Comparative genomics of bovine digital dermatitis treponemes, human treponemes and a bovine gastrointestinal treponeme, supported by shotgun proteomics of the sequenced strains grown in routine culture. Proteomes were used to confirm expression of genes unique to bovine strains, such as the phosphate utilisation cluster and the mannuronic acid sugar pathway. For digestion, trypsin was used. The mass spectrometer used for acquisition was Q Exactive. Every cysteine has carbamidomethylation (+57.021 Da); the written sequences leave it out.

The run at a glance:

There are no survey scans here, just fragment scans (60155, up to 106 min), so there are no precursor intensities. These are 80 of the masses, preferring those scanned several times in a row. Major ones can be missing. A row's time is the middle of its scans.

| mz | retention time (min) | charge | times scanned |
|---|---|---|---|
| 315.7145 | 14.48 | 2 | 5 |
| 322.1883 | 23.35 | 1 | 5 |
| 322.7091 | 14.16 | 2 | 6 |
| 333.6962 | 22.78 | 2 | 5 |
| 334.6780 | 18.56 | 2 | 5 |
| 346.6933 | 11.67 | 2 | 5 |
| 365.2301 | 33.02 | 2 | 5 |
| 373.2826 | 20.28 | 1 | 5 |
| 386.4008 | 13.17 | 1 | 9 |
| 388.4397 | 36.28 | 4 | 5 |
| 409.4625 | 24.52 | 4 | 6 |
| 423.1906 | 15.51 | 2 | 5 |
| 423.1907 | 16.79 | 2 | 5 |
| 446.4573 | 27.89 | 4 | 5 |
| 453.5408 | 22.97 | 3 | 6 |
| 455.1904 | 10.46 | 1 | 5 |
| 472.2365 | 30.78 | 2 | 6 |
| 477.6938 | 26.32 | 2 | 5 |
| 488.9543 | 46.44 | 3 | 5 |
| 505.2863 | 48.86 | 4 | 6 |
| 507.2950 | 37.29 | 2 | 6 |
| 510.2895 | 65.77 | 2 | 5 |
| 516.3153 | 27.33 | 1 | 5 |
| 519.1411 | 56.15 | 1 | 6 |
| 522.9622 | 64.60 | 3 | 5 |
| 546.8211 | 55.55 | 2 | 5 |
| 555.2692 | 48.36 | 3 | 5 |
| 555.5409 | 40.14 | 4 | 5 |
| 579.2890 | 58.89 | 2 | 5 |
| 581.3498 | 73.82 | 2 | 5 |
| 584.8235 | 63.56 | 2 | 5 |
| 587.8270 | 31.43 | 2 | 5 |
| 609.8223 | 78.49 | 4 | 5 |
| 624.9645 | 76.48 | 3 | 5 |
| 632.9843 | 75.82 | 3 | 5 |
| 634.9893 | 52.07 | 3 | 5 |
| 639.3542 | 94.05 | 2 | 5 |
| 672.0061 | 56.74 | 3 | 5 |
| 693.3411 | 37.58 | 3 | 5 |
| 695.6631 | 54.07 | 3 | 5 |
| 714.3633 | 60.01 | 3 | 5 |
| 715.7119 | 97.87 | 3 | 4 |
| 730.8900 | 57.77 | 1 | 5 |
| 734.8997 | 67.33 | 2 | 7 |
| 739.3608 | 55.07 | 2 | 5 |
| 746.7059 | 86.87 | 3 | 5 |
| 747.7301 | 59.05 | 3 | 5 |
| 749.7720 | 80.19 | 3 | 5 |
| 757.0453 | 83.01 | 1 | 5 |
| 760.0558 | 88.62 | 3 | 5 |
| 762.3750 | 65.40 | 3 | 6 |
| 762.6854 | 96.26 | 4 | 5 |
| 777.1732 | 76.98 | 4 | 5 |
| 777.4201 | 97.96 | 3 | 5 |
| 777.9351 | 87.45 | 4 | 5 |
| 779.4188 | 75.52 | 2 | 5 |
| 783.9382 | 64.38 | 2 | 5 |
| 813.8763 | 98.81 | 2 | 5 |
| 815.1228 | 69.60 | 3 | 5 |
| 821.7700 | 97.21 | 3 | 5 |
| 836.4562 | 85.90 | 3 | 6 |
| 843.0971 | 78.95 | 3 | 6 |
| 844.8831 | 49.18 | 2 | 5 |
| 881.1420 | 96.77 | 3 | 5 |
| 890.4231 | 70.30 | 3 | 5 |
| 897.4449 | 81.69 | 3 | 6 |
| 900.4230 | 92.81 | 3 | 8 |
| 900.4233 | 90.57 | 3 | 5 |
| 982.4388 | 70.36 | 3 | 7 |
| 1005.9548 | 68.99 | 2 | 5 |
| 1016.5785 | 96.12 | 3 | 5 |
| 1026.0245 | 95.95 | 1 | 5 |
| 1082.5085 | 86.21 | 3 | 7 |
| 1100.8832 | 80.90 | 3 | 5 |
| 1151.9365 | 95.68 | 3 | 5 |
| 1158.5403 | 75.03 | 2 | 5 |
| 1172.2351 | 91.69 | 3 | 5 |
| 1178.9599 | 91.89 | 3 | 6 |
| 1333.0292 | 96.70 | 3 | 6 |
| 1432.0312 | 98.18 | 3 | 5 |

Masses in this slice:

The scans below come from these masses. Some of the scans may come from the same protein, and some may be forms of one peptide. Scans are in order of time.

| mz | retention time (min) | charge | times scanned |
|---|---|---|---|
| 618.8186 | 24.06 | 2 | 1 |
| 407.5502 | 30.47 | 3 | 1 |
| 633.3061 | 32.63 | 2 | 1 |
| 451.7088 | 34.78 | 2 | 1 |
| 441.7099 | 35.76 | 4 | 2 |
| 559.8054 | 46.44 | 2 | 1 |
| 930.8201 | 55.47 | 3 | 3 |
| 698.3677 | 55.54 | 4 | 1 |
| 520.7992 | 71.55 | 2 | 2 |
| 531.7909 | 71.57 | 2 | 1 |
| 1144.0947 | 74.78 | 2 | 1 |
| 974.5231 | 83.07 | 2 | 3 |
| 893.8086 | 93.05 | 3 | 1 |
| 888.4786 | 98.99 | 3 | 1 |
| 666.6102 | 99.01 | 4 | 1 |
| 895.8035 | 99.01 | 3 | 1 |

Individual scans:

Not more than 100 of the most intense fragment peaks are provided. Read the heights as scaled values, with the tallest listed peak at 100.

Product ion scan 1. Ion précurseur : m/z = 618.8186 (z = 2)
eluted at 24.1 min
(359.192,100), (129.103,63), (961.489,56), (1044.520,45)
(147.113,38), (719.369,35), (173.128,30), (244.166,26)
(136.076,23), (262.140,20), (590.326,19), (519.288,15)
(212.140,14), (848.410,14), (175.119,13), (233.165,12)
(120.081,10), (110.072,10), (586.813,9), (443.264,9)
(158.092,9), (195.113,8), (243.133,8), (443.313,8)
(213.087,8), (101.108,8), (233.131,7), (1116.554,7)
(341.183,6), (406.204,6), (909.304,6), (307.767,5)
Proposed sequence: KM[Oxidation]LEEAISSGR (almost certain)
From: thymidine phosphorylase (FUT82_12420, A0AAE6IV10, Treponema phagedenis)
Ion assignments: 359.192 -> AISS internal, 961.489 -> y9, 719.369 -> y7, 590.326 -> y6, 519.288 -> y5, 212.140 -> b2-CH4SO, 848.410 -> y8, 175.119 -> y1, 586.813 -> precursor-CH4SO^2, 158.092 -> y1-NH3, 101.108 -> a1, 406.204 -> y4

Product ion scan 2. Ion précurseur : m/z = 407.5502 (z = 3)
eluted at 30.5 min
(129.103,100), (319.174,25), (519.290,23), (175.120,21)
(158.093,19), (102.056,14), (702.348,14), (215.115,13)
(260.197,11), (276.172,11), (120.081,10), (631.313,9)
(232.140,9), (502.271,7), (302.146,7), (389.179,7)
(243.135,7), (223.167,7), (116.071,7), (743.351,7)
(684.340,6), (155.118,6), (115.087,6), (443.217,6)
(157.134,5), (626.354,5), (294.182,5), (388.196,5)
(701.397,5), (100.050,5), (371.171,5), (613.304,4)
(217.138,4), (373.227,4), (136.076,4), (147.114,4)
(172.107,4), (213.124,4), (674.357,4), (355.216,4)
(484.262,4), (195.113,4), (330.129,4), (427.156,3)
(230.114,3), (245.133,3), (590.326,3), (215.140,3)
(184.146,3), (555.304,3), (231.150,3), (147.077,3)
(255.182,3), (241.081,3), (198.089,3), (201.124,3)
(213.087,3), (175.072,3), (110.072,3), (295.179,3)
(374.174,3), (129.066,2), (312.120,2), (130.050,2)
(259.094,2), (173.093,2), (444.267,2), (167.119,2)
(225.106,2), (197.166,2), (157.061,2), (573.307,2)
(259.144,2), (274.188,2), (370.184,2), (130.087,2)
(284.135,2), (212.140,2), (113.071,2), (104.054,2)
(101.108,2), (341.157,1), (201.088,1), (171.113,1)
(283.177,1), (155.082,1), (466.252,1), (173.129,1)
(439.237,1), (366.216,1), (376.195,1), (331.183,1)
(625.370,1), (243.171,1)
Compared with scan 1, this peptide measures about 15.99 Da lighter. The peaks in common include scan 1's y1, y5 and y6.
Proposed sequence: KMLEEAISSGR (almost certain)
From: thymidine phosphorylase (FUT82_12420, A0AAE6IV10, Treponema phagedenis)
Ion assignments: 319.174 -> y3, 519.290 -> y5, 175.120 -> y1, 158.093 -> y1-NH3, 102.056 -> immonium E, 702.348 -> b6, 215.115 -> y2-NH3, 631.313 -> b5, 232.140 -> y2, 502.271 -> b4, 302.146 -> y3-NH3, 389.179 -> y4-NH3, 684.340 -> b6-H2O, 443.217 -> LEEA internal, 388.196 -> y4-H2O, 613.304 -> b5-H2O, 373.227 -> b3, 674.357 -> a6, 355.216 -> b3-H2O, 484.262 -> b4-H2O, 330.129 -> EEA internal, 590.326 -> y6, 374.174 -> MLE internal, 312.120 -> EEA-H2O internal, 104.054 -> immonium M, 101.108 -> a1

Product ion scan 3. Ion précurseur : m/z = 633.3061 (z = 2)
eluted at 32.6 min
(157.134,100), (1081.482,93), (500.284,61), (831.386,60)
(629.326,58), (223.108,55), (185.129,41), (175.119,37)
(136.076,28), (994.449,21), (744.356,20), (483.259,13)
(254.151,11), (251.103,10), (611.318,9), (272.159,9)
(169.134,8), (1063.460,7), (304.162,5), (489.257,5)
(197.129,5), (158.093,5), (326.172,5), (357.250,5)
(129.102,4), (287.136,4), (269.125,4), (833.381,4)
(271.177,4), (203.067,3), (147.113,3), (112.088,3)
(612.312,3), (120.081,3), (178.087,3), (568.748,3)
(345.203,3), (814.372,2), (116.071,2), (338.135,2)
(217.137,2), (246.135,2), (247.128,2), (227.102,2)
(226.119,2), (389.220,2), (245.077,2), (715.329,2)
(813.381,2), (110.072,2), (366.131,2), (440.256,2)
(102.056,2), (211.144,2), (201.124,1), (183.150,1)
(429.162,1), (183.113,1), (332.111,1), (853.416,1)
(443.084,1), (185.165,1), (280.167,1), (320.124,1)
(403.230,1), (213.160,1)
Proposed sequence: AISYSDEPVER (almost certain)
From: thymidine phosphorylase (FUT82_12420, A0AAE6IV10, Treponema phagedenis)
Ion assignments: 157.134 -> a2, 1081.482 -> y9, 500.284 -> y4, 831.386 -> y7, 629.326 -> y5, 223.108 -> SY-CO internal, 185.129 -> b2, 175.119 -> y1, 136.076 -> immonium Y, 994.449 -> y8, 744.356 -> y6, 483.259 -> y4-NH3, 254.151 -> b3-H2O, 251.103 -> SY internal, 611.318 -> y5-H2O, 272.159 -> b3, 169.134 -> PV-CO internal, 304.162 -> y2, 197.129 -> PV internal, 158.093 -> y1-NH3, 326.172 -> EPV internal, 287.136 -> y2-NH3, 203.067 -> SD internal, 112.088 -> immonium R-NH3, 338.135 -> SYS internal, 227.102 -> EP internal, 245.077 -> DE internal, 813.381 -> y7-H2O, 366.131 -> YSD internal, 102.056 -> immonium E, 201.124 -> IS internal, 429.162 -> SDEP internal, 183.113 -> IS-H2O internal, 332.111 -> SDE internal, 320.124 -> SYS-H2O internal, 403.230 -> y3

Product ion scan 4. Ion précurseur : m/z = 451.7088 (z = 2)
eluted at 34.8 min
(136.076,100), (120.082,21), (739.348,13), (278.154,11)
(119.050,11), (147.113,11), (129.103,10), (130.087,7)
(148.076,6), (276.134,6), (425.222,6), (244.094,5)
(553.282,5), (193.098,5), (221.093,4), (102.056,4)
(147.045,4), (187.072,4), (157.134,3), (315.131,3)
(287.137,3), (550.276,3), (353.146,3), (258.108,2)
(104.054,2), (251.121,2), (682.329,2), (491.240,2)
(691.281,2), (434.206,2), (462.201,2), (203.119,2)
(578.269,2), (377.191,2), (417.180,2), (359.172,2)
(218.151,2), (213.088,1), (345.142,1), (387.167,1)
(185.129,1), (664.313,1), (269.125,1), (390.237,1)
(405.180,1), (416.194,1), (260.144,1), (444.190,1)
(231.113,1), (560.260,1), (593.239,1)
Proposed sequence: YGEGAFMK (almost certain)
From: thymidine phosphorylase (FUT82_12420, A0AAE6IV10, Treponema phagedenis)
Ion assignments: 136.076 -> immonium Y, 120.082 -> immonium F, 739.348 -> y7, 278.154 -> y2, 147.113 -> y1, 129.103 -> y1-H2O, 130.087 -> y1-NH3, 276.134 -> GAF internal, 425.222 -> y3, 244.094 -> GEG internal, 553.282 -> y5, 193.098 -> a2, 221.093 -> b2, 102.056 -> immonium E, 187.072 -> GE internal, 315.131 -> GEGA internal, 258.108 -> EGA internal, 104.054 -> immonium M, 682.329 -> y6, 664.313 -> y6-H2O, 405.180 -> EGAF internal, 260.144 -> y2-H2O

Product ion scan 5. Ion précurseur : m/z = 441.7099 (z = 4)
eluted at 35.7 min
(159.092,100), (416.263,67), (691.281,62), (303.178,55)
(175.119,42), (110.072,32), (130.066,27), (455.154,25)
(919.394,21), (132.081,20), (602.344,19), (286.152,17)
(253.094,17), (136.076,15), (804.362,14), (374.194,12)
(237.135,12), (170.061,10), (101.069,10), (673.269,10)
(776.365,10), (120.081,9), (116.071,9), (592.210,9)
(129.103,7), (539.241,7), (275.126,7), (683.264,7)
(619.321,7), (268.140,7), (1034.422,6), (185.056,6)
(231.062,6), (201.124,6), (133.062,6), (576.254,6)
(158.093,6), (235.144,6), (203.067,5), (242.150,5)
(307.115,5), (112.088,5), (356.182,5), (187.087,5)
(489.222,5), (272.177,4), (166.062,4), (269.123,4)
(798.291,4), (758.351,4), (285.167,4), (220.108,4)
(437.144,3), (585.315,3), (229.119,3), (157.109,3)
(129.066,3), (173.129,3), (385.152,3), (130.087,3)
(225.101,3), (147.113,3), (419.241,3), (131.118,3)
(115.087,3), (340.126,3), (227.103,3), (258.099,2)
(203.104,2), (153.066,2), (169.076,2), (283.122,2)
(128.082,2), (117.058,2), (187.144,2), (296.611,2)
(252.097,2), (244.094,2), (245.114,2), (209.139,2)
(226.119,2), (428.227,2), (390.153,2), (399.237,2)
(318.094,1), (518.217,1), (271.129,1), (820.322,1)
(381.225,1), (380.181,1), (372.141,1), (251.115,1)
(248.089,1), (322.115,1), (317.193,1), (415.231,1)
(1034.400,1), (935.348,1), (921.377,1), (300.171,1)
Proposed sequence: VHHDSDLDDQWIQR (almost certain)
From: thymidine phosphorylase (FUT82_12420, A0AAE6IV10, Treponema phagedenis)
Ion assignments: 159.092 -> immonium W, 416.263 -> y3, 691.281 -> b6, 303.178 -> y2, 175.119 -> y1, 110.072 -> immonium H, 455.154 -> HDSD internal, 919.394 -> b8, 602.344 -> y4, 286.152 -> y2-NH3, 253.094 -> HD internal, 804.362 -> b7, 374.194 -> b3, 237.135 -> b2, 673.269 -> b6-H2O, 275.126 -> HH internal, 1034.422 -> b9, 185.056 -> DS-H2O internal, 231.062 -> DD internal, 201.124 -> DL-CO internal, 576.254 -> b5, 158.093 -> y1-NH3, 203.067 -> DS internal, 242.150 -> IQ internal, 112.088 -> immonium R-NH3, 356.182 -> b3-H2O, 489.222 -> b4, 272.177 -> WI-CO internal, 285.167 -> y2-H2O, 585.315 -> y4-NH3, 229.119 -> DL internal, 157.109 -> y1-H2O, 225.101 -> HD-CO internal, 340.126 -> HDS internal, 244.094 -> DQ internal, 245.114 -> b4^2, 209.139 -> a2, 390.153 -> HHD internal, 399.237 -> y3-NH3, 318.094 -> DSD internal, 322.115 -> HDS-H2O internal, 300.171 -> WI internal

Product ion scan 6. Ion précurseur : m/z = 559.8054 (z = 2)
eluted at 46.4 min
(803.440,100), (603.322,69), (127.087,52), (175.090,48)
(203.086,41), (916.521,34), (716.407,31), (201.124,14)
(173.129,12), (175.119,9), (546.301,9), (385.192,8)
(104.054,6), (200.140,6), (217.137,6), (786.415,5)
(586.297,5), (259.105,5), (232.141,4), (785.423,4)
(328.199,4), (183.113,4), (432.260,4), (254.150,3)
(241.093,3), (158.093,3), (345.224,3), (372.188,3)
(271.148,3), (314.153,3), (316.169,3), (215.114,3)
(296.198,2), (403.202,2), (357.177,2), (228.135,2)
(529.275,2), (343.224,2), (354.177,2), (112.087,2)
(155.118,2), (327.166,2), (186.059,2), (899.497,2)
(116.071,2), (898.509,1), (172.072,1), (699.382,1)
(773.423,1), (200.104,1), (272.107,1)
Proposed sequence: AMISIGNSLGR (almost certain)
From: thymidine phosphorylase (FUT82_12420, A0AAE6IV10, Treponema phagedenis)
Ion assignments: 803.440 -> y8, 603.322 -> y6, 175.090 -> a2, 203.086 -> b2, 916.521 -> y9, 716.407 -> y7, 201.124 -> IS internal, 173.129 -> IS-CO internal, 175.119 -> y1, 546.301 -> y5, 385.192 -> b4-H2O, 104.054 -> immonium M, 786.415 -> y8-NH3, 586.297 -> y6-NH3, 259.105 -> GNS internal, 232.141 -> y2, 785.423 -> y8-H2O, 328.199 -> y3-NH3, 183.113 -> IS-H2O internal, 432.260 -> y4, 241.093 -> GNS-H2O internal, 158.093 -> y1-NH3, 345.224 -> y3, 372.188 -> SIGN internal, 316.169 -> b3, 215.114 -> y2-NH3, 403.202 -> b4, 529.275 -> y5-NH3, 112.087 -> immonium R-NH3, 899.497 -> y9-NH3, 898.509 -> y9-H2O, 172.072 -> GN internal, 699.382 -> y7-NH3

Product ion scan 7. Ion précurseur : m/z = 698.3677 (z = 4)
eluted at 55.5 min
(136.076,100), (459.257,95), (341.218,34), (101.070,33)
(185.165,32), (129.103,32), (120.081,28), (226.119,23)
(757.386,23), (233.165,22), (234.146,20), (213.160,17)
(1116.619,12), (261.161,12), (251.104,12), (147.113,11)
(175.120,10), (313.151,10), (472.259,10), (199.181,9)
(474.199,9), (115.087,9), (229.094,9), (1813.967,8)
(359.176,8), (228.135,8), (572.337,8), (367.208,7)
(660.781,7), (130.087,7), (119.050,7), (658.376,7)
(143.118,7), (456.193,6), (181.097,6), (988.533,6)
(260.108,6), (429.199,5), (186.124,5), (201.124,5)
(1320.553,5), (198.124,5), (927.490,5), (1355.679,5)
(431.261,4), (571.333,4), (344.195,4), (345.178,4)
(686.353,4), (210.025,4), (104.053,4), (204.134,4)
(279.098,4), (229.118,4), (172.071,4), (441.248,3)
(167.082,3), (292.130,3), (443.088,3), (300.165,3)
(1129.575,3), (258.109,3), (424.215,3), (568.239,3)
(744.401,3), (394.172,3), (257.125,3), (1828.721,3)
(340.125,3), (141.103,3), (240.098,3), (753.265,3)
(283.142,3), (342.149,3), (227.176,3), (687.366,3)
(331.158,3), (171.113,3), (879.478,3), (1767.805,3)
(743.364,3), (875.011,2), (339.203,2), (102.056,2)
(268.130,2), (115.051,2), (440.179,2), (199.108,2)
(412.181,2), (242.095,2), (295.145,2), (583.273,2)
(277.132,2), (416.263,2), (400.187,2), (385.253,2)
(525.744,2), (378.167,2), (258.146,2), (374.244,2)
Proposed sequence: LVQMVDYQGGNVEQIKDTSLLPQSK (almost certain)
From: thymidine phosphorylase (FUT82_12420, A0AAE6IV10, Treponema phagedenis)
Ion assignments: 136.076 -> immonium Y, 459.257 -> y4, 341.218 -> b3, 101.070 -> immonium Q, 185.165 -> a2, 129.103 -> y1-H2O, 226.119 -> PQ internal, 234.146 -> y2, 213.160 -> b2, 1116.619 -> y10, 251.104 -> DY-CO internal, 147.113 -> y1, 313.151 -> PQS internal, 472.259 -> b4, 199.181 -> LL-CO internal, 474.199 -> QMVD internal, 229.094 -> GGN internal, 1813.967 -> y17, 359.176 -> VQM internal, 228.135 -> VQ internal, 572.337 -> y5, 130.087 -> y1-NH3, 988.533 -> y9, 260.108 -> QM internal, 201.124 -> SL internal, 198.124 -> PQ-CO internal, 571.333 -> b5, 344.195 -> y3-H2O, 345.178 -> y3-NH3, 686.353 -> b6, 104.053 -> immonium M, 279.098 -> DY internal, 229.118 -> VE internal, 172.071 -> GN internal, 441.248 -> y4-H2O, 292.130 -> YQ internal, 258.109 -> EQ internal, 240.098 -> EQ-H2O internal, 227.176 -> LL internal, 339.203 -> LPQ internal, 102.056 -> immonium E, 115.051 -> GG internal, 378.167 -> VDY internal

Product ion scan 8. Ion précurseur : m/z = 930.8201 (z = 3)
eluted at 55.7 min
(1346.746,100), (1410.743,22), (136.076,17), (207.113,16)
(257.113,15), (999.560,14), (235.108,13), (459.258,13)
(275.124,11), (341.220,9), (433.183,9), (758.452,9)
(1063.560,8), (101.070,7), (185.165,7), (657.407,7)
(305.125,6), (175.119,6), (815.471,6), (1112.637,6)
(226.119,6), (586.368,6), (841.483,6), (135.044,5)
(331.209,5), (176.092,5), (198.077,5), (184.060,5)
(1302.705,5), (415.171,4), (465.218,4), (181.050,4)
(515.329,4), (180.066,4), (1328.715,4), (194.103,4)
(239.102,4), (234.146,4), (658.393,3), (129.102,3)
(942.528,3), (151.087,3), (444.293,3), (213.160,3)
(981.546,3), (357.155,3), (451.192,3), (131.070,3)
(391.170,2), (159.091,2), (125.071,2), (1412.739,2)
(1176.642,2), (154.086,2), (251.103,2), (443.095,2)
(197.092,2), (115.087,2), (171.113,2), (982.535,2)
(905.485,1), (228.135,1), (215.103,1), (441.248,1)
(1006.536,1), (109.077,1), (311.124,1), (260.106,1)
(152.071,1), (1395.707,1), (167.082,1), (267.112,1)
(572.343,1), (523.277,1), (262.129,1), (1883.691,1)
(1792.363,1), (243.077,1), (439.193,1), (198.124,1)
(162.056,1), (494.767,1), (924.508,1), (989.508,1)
Same neutral mass as scan 7, at another charge and at about the same time. The peaks in common include scan 7's b2, b3, y2, y4 and y5.
Proposed sequence: LVQMVDYQGGNVEQIKDTSLLPQSK (highly likely)
From: thymidine phosphorylase (FUT82_12420, A0AAE6IV10, Treponema phagedenis)
Ion assignments: 136.076 -> immonium Y, 459.258 -> y4, 341.220 -> b3, 101.070 -> immonium Q, 185.165 -> a2, 234.146 -> y2, 129.102 -> y1-H2O, 213.160 -> b2, 441.248 -> y4-H2O, 572.343 -> y5, 494.767 -> y9^2

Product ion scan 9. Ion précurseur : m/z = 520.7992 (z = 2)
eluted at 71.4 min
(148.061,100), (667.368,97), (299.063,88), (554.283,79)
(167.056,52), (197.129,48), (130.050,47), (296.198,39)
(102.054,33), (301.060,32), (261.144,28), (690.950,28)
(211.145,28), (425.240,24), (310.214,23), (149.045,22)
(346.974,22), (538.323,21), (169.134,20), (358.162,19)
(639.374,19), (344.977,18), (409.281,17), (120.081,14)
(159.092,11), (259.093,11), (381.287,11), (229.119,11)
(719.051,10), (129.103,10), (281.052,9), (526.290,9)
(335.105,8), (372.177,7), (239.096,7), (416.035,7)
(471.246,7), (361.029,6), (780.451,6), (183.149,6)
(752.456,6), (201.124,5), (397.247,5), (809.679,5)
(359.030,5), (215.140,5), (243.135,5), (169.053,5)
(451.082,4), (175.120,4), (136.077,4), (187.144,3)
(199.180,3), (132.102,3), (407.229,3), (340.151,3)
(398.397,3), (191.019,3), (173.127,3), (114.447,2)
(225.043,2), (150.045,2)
Proposed sequence: IPVVEEILE (almost certain)
From: thymidine phosphorylase (FUT82_12420, A0AAE6IV10, Treponema phagedenis)
Ion assignments: 148.061 -> y1, 667.368 -> b6, 554.283 -> PVVEE internal, 130.050 -> y1-H2O, 296.198 -> PVV internal, 102.054 -> immonium E, 261.144 -> y2, 211.145 -> b2, 425.240 -> PVVE internal, 310.214 -> b3, 538.323 -> b5, 358.162 -> VEE internal, 639.374 -> a6, 409.281 -> b4, 381.287 -> a4, 372.177 -> EEI internal, 471.246 -> VEEI internal, 780.451 -> b7, 183.149 -> a2, 752.456 -> a7, 243.135 -> y2-H2O, 340.151 -> VEE-H2O internal

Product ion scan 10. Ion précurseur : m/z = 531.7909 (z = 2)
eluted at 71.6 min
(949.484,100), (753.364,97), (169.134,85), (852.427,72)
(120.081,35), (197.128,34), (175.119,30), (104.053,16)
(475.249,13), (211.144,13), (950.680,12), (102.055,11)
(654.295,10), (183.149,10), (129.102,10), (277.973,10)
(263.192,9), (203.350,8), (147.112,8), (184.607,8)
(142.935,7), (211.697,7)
Proposed sequence: IPVVEEILE with a sodium ion in place of a proton (+21.982 Da) (unlocalised) (highly likely)
From: thymidine phosphorylase (FUT82_12420, A0AAE6IV10, Treponema phagedenis)
Ion assignments: 949.484 -> y8, 753.364 -> y6, 169.134 -> PV-CO internal, 852.427 -> y7, 197.128 -> PV internal, 211.144 -> b2, 102.055 -> immonium E, 654.295 -> y5, 183.149 -> a2

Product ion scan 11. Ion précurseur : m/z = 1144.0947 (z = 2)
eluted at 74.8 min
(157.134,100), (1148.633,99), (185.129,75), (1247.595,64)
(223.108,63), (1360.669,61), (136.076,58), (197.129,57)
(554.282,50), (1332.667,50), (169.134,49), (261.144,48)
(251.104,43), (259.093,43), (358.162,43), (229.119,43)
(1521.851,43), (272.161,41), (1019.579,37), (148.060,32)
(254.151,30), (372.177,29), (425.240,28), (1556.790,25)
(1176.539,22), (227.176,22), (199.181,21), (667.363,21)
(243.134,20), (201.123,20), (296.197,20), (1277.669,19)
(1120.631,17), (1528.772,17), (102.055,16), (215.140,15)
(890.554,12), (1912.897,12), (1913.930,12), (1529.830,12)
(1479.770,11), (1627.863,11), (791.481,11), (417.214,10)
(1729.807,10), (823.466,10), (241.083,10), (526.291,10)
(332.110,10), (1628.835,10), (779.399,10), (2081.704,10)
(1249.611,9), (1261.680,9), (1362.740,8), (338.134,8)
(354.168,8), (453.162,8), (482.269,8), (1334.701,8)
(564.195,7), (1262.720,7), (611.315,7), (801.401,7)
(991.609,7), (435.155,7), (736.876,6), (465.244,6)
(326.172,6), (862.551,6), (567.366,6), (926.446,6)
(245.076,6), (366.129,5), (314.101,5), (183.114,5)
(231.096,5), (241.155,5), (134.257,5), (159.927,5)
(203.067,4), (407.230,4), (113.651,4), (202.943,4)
Relative to scan 3, the neutral mass is about 1021.58 Da heavier. Shared peaks include that scan's b2 and b3. Moved by the same mass: that scan's y4 to 1521.851 (y13 here).
Proposed sequence: AISYSDEPVERIPVVEEILE (highly likely)
From: thymidine phosphorylase (FUT82_12420, A0AAE6IV10, Treponema phagedenis)
Ion assignments: 157.134 -> a2, 185.129 -> b2, 1247.595 -> b11, 1360.669 -> b12, 136.076 -> immonium Y, 554.282 -> PVVEE internal, 261.144 -> y2, 358.162 -> VEE internal, 1521.851 -> y13, 272.161 -> b3, 148.060 -> y1, 254.151 -> b3-H2O, 372.177 -> EEI internal, 425.240 -> PVVE internal, 1556.790 -> b14, 667.363 -> PVVEEI internal, 243.134 -> y2-H2O, 296.197 -> PVV internal, 102.055 -> immonium E, 1913.930 -> b17, 417.214 -> b4-H2O, 332.110 -> SDE internal, 338.134 -> SYS internal, 354.168 -> EEI-H2O internal, 453.162 -> SYSD internal, 482.269 -> PVER internal, 326.172 -> EPV internal, 366.129 -> YSD internal

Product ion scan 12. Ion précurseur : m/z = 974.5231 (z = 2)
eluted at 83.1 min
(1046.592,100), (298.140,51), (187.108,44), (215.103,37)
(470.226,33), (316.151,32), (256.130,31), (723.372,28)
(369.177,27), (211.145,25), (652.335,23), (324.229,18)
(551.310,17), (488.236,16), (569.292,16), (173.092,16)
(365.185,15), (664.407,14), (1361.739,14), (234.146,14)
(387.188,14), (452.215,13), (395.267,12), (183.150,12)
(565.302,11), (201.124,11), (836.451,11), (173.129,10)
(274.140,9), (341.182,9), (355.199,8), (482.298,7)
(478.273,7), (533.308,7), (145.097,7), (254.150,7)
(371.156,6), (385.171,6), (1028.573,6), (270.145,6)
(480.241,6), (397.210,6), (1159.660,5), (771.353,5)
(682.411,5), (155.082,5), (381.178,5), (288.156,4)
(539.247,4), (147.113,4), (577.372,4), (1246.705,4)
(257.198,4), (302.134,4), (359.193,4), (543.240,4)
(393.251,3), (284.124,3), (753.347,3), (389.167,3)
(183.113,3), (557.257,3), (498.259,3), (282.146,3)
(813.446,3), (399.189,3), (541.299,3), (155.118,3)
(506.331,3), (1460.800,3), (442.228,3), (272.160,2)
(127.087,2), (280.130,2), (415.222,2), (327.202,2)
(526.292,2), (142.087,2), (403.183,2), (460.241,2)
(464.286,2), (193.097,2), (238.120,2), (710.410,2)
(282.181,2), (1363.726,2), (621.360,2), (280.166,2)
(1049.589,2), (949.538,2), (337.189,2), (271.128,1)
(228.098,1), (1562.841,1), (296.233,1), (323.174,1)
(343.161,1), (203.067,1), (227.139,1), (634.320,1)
Proposed sequence: DVTATVDSIPLIASSIMSK (almost certain)
From: thymidine phosphorylase (FUT82_12420, A0AAE6IV10, Treponema phagedenis)
Ion assignments: 1046.592 -> y10, 298.140 -> b3-H2O, 187.108 -> a2, 215.103 -> b2, 470.226 -> b5-H2O, 316.151 -> b3, 256.130 -> TAT-H2O internal, 723.372 -> y7, 369.177 -> b4-H2O, 211.145 -> IP internal, 652.335 -> y6, 324.229 -> IPL internal, 488.236 -> b5, 569.292 -> b6-H2O, 173.092 -> TA internal, 365.185 -> y3, 1361.739 -> y13, 234.146 -> y2, 387.188 -> b4, 395.267 -> PLIA internal, 183.150 -> IP-CO internal, 565.302 -> y5, 201.124 -> VT internal, 836.451 -> y8, 173.129 -> VT-CO internal, 274.140 -> TAT internal, 482.298 -> PLIAS internal, 478.273 -> y4, 145.097 -> TA-CO internal, 254.150 -> VTA-H2O internal, 1028.573 -> y10-H2O, 771.353 -> b8-H2O, 155.082 -> TA-H2O internal, 288.156 -> a3, 147.113 -> y1, 1246.705 -> y12, 302.134 -> VDS internal, 359.193 -> a4, 284.124 -> VDS-H2O internal, 183.113 -> VT-H2O internal, 1460.800 -> y14, 272.160 -> VTA internal, 415.222 -> VDSI internal, 403.183 -> TVDS internal, 460.241 -> a5, 949.538 -> y9, 203.067 -> DS internal, 634.320 -> y6-H2O

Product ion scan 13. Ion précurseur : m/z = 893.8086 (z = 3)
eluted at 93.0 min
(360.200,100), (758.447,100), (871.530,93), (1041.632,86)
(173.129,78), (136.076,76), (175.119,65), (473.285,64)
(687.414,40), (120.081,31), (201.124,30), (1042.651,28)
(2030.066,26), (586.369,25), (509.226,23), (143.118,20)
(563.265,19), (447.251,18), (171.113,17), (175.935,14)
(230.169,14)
Proposed sequence: SLESGYIANINSM[Oxidation]ELGILATLLGAGR (highly likely)
From: thymidine phosphorylase (FUT82_12420, A0AAE6IV10, Treponema phagedenis)
Ion assignments: 360.200 -> y4, 758.447 -> y8, 871.530 -> y9, 1041.632 -> y11, 173.129 -> a2, 136.076 -> immonium Y, 175.119 -> y1, 473.285 -> y5, 687.414 -> y7, 201.124 -> b2, 586.369 -> y6, 143.118 -> LG-CO internal, 171.113 -> LG internal

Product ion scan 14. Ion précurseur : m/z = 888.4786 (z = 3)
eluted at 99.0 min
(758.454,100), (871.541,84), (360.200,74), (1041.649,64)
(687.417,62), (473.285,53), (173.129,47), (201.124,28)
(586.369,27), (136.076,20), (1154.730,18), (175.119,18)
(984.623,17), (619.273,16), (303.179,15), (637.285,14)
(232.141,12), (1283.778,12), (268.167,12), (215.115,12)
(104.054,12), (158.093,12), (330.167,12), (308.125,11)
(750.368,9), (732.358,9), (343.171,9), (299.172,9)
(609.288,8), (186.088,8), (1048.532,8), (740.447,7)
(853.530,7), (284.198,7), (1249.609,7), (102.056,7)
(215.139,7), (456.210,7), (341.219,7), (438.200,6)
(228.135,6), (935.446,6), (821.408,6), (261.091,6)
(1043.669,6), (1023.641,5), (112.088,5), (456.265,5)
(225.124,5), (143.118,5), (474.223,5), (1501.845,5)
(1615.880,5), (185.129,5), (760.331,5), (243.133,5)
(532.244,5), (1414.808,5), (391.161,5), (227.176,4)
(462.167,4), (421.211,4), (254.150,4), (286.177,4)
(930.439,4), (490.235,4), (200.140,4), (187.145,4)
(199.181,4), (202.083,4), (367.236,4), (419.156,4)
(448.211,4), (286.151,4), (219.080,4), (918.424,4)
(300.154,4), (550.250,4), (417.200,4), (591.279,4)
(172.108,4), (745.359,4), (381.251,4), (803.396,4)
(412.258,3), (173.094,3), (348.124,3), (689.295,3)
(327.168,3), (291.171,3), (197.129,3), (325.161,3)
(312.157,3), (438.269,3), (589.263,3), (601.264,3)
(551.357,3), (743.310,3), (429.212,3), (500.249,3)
Relative to scan 13, the neutral mass is about 15.99 Da lighter. The peaks in common include that scan's y1, y4, y5, y6, y7, y8, y9 and y11.
Proposed sequence: SLESGYIANINSMELGILATLLGAGR (almost certain)
From: thymidine phosphorylase (FUT82_12420, A0AAE6IV10, Treponema phagedenis)
Ion assignments: 758.454 -> y8, 871.541 -> y9, 360.200 -> y4, 1041.649 -> y11, 687.417 -> y7, 473.285 -> y5, 173.129 -> a2, 201.124 -> b2, 586.369 -> y6, 136.076 -> immonium Y, 1154.730 -> y12, 175.119 -> y1, 984.623 -> y10, 619.273 -> b6-H2O, 303.179 -> y3, 637.285 -> b6, 232.141 -> y2, 1283.778 -> y13, 268.167 -> LAT-H2O internal, 215.115 -> y2-NH3, 104.054 -> immonium M, 158.093 -> y1-NH3, 330.167 -> b3, 308.125 -> SGY internal, 750.368 -> b7, 732.358 -> b7-H2O, 343.171 -> y4-NH3, 299.172 -> IAN internal, 609.288 -> a6, 186.088 -> AN internal, 1048.532 -> b10, 740.447 -> y8-H2O, 853.530 -> y9-H2O, 284.198 -> LGI internal, 1249.609 -> b12, 102.056 -> immonium E, 215.139 -> TL internal, 456.210 -> b5-H2O, 228.135 -> NI internal, 935.446 -> b9, 821.408 -> b8, 261.091 -> ME internal, 1023.641 -> y11-H2O, 112.088 -> immonium R-NH3, 225.124 -> LE-H2O internal, 474.223 -> b5, 1501.845 -> y15, 1615.880 -> y16, 185.129 -> IA internal, 243.133 -> LE internal, 1414.808 -> y14, 227.176 -> IL internal, 462.167 -> NSME internal, 421.211 -> SGYI internal, 286.177 -> LAT internal, 200.140 -> NI-CO internal, 187.145 -> TL-CO internal, 199.181 -> IL-CO internal, 202.083 -> NS internal, 286.151 -> y3-NH3, 219.080 -> SM internal, 918.424 -> b9-NH3, 300.154 -> ELG internal, 417.200 -> b4, 803.396 -> b8-H2O, 412.258 -> IANI internal, 173.094 -> AT internal, 348.124 -> SME internal, 197.129 -> TL-H2O internal, 312.157 -> b3-H2O, 429.212 -> NINS internal

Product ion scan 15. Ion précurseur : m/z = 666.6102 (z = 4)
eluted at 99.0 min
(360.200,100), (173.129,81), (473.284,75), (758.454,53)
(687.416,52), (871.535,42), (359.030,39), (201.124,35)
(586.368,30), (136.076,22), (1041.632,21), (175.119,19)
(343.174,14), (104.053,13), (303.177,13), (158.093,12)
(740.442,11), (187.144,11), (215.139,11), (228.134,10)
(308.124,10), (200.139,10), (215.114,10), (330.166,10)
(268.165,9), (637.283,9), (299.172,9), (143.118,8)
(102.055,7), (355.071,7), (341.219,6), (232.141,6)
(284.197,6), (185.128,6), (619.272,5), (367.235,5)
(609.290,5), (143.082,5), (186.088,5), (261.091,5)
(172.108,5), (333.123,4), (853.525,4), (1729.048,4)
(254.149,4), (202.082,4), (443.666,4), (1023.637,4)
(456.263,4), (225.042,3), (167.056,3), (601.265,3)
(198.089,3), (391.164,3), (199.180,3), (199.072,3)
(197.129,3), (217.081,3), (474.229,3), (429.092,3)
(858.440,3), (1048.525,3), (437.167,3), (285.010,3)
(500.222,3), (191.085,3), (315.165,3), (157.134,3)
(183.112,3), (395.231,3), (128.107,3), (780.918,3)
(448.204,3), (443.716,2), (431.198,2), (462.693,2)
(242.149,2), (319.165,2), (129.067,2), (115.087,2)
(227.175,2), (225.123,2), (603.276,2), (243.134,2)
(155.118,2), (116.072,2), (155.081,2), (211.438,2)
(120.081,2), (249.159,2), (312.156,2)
Same neutral mass as scan 14, in a different charge state and at about the same time. Recurring here: scan 14's y2, y3, y4, y5, y6, y7, y8 and y9.
Proposed sequence: SLESGYIANINSMELGILATLLGAGR (almost certain)
From: thymidine phosphorylase (FUT82_12420, A0AAE6IV10, Treponema phagedenis)
Ion assignments: 360.200 -> y4, 173.129 -> a2, 473.284 -> y5, 758.454 -> y8, 687.416 -> y7, 871.535 -> y9, 201.124 -> b2, 586.368 -> y6, 136.076 -> immonium Y, 175.119 -> y1, 343.174 -> y4-NH3, 104.053 -> immonium M, 303.177 -> y3, 158.093 -> y1-NH3, 740.442 -> y8-H2O, 187.144 -> TL-CO internal, 215.139 -> TL internal, 228.134 -> NI internal, 308.124 -> SGY internal, 200.139 -> NI-CO internal, 215.114 -> y2-NH3, 330.166 -> b3, 637.283 -> b6, 299.172 -> IAN internal, 102.055 -> immonium E, 232.141 -> y2, 284.197 -> LGI internal, 185.128 -> IA internal, 619.272 -> b6-H2O, 609.290 -> a6, 186.088 -> AN internal, 261.091 -> ME internal, 333.123 -> NSM internal, 853.525 -> y9-H2O, 202.082 -> NS internal, 1023.637 -> y11-H2O, 456.263 -> y5-NH3, 199.180 -> IL-CO internal, 199.072 -> ES-H2O internal, 197.129 -> TL-H2O internal, 217.081 -> ES internal, 1048.525 -> b10, 437.167 -> ESGY internal, 315.165 -> INS internal, 157.134 -> IA-CO internal, 183.112 -> b2-H2O, 431.198 -> MELG internal, 242.149 -> LGA internal, 129.067 -> GA internal, 227.175 -> IL internal, 225.123 -> LE-H2O internal, 243.134 -> LE internal, 312.156 -> b3-H2O

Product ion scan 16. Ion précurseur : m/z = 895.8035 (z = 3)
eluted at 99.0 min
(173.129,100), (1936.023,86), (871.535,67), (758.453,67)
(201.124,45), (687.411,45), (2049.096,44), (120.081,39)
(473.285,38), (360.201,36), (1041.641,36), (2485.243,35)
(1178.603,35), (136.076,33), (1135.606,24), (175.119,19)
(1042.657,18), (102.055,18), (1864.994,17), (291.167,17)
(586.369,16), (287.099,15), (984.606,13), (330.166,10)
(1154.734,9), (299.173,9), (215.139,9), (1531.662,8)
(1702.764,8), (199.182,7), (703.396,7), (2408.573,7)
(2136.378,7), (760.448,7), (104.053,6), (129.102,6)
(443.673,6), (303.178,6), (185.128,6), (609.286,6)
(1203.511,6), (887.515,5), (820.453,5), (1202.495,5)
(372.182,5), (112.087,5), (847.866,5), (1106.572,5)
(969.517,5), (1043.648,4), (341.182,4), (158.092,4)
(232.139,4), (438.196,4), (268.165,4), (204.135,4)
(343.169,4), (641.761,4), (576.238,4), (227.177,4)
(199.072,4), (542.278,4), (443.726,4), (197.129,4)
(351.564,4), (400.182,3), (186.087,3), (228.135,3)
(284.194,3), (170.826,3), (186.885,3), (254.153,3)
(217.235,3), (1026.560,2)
Compared with scan 14, the neutral mass is about 21.97 Da heavier. The peaks in common include that scan's y5, y6, y7, y8, y9, y10, y11 and y12.
Proposed sequence: SLESGYIANINSMELGILATLLGAGR plus a sodium ion in place of a proton (+21.982 Da), site not determined (highly likely)
From: thymidine phosphorylase (FUT82_12420, A0AAE6IV10, Treponema phagedenis)
Ion assignments: 173.129 -> a2, 1936.023 -> y19, 871.535 -> y9, 758.453 -> y8, 201.124 -> b2, 687.411 -> y7, 2049.096 -> y20, 473.285 -> y5, 360.201 -> y4, 1041.641 -> y11, 2485.243 -> y24, 1178.603 -> y23^2, 136.076 -> immonium Y, 175.119 -> y1, 102.055 -> immonium E, 1864.994 -> y18, 586.369 -> y6, 984.606 -> y10, 330.166 -> b3, 1154.734 -> y12, 299.173 -> IAN internal, 215.139 -> TL internal, 1531.662 -> b14, 199.182 -> IL-CO internal, 104.053 -> immonium M, 303.178 -> y3, 185.128 -> IA internal, 112.087 -> immonium R-NH3, 1106.572 -> y21^2, 158.092 -> y1-NH3, 232.139 -> y2, 343.169 -> y4-NH3, 227.177 -> IL internal, 197.129 -> TL-H2O internal, 186.087 -> AN internal, 228.135 -> NI internal, 284.194 -> LGI internal

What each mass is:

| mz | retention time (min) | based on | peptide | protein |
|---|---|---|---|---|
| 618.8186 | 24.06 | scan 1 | KM[Oxidation]LEEAISSGR | thymidine phosphorylase (A0AAE6IV10) |
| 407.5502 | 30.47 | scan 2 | KMLEEAISSGR | thymidine phosphorylase (A0AAE6IV10) |
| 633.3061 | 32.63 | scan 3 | AISYSDEPVER | thymidine phosphorylase (A0AAE6IV10) |
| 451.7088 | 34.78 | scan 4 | YGEGAFMK | thymidine phosphorylase (A0AAE6IV10) |
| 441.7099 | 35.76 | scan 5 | VHHDSDLDDQWIQR | thymidine phosphorylase (A0AAE6IV10) |
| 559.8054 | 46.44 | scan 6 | AMISIGNSLGR | thymidine phosphorylase (A0AAE6IV10) |
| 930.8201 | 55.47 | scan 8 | LVQMVDYQGGNVEQIKDTSLLPQSK | thymidine phosphorylase (A0AAE6IV10) |
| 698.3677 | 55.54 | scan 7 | LVQMVDYQGGNVEQIKDTSLLPQSK | thymidine phosphorylase (A0AAE6IV10) |
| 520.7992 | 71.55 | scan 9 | IPVVEEILE | thymidine phosphorylase (A0AAE6IV10) |
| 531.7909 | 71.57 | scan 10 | IPVVEEILE, carrying a sodium ion in place of a proton (+21.982 Da) at an undetermined site | thymidine phosphorylase (A0AAE6IV10) |
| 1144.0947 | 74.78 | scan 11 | AISYSDEPVERIPVVEEILE | thymidine phosphorylase (A0AAE6IV10) |
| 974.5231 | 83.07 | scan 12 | DVTATVDSIPLIASSIMSK | thymidine phosphorylase (A0AAE6IV10) |
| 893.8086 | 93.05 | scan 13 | SLESGYIANINSM[Oxidation]ELGILATLLGAGR | thymidine phosphorylase (A0AAE6IV10) |
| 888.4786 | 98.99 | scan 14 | SLESGYIANINSMELGILATLLGAGR | thymidine phosphorylase (A0AAE6IV10) |
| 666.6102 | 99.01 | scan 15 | SLESGYIANINSMELGILATLLGAGR | thymidine phosphorylase (A0AAE6IV10) |
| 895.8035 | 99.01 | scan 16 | SLESGYIANINSMELGILATLLGAGR and a sodium ion in place of a proton (+21.982 Da), position not fixed by the fragments | thymidine phosphorylase (A0AAE6IV10) |

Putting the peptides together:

- Scans 1, 2, 3, 4, 5, 6, 7, 8, 9, 10, 11, 12, 13, 14, 15 and 16: 10 peptides of thymidine phosphorylase (FUT82_12420, A0AAE6IV10, Treponema phagedenis). These scans cover residues 169-187, 202-209, 220-230, 294-304, 309-333, 340-365, 397-410 and 414-433 of its 433 residues.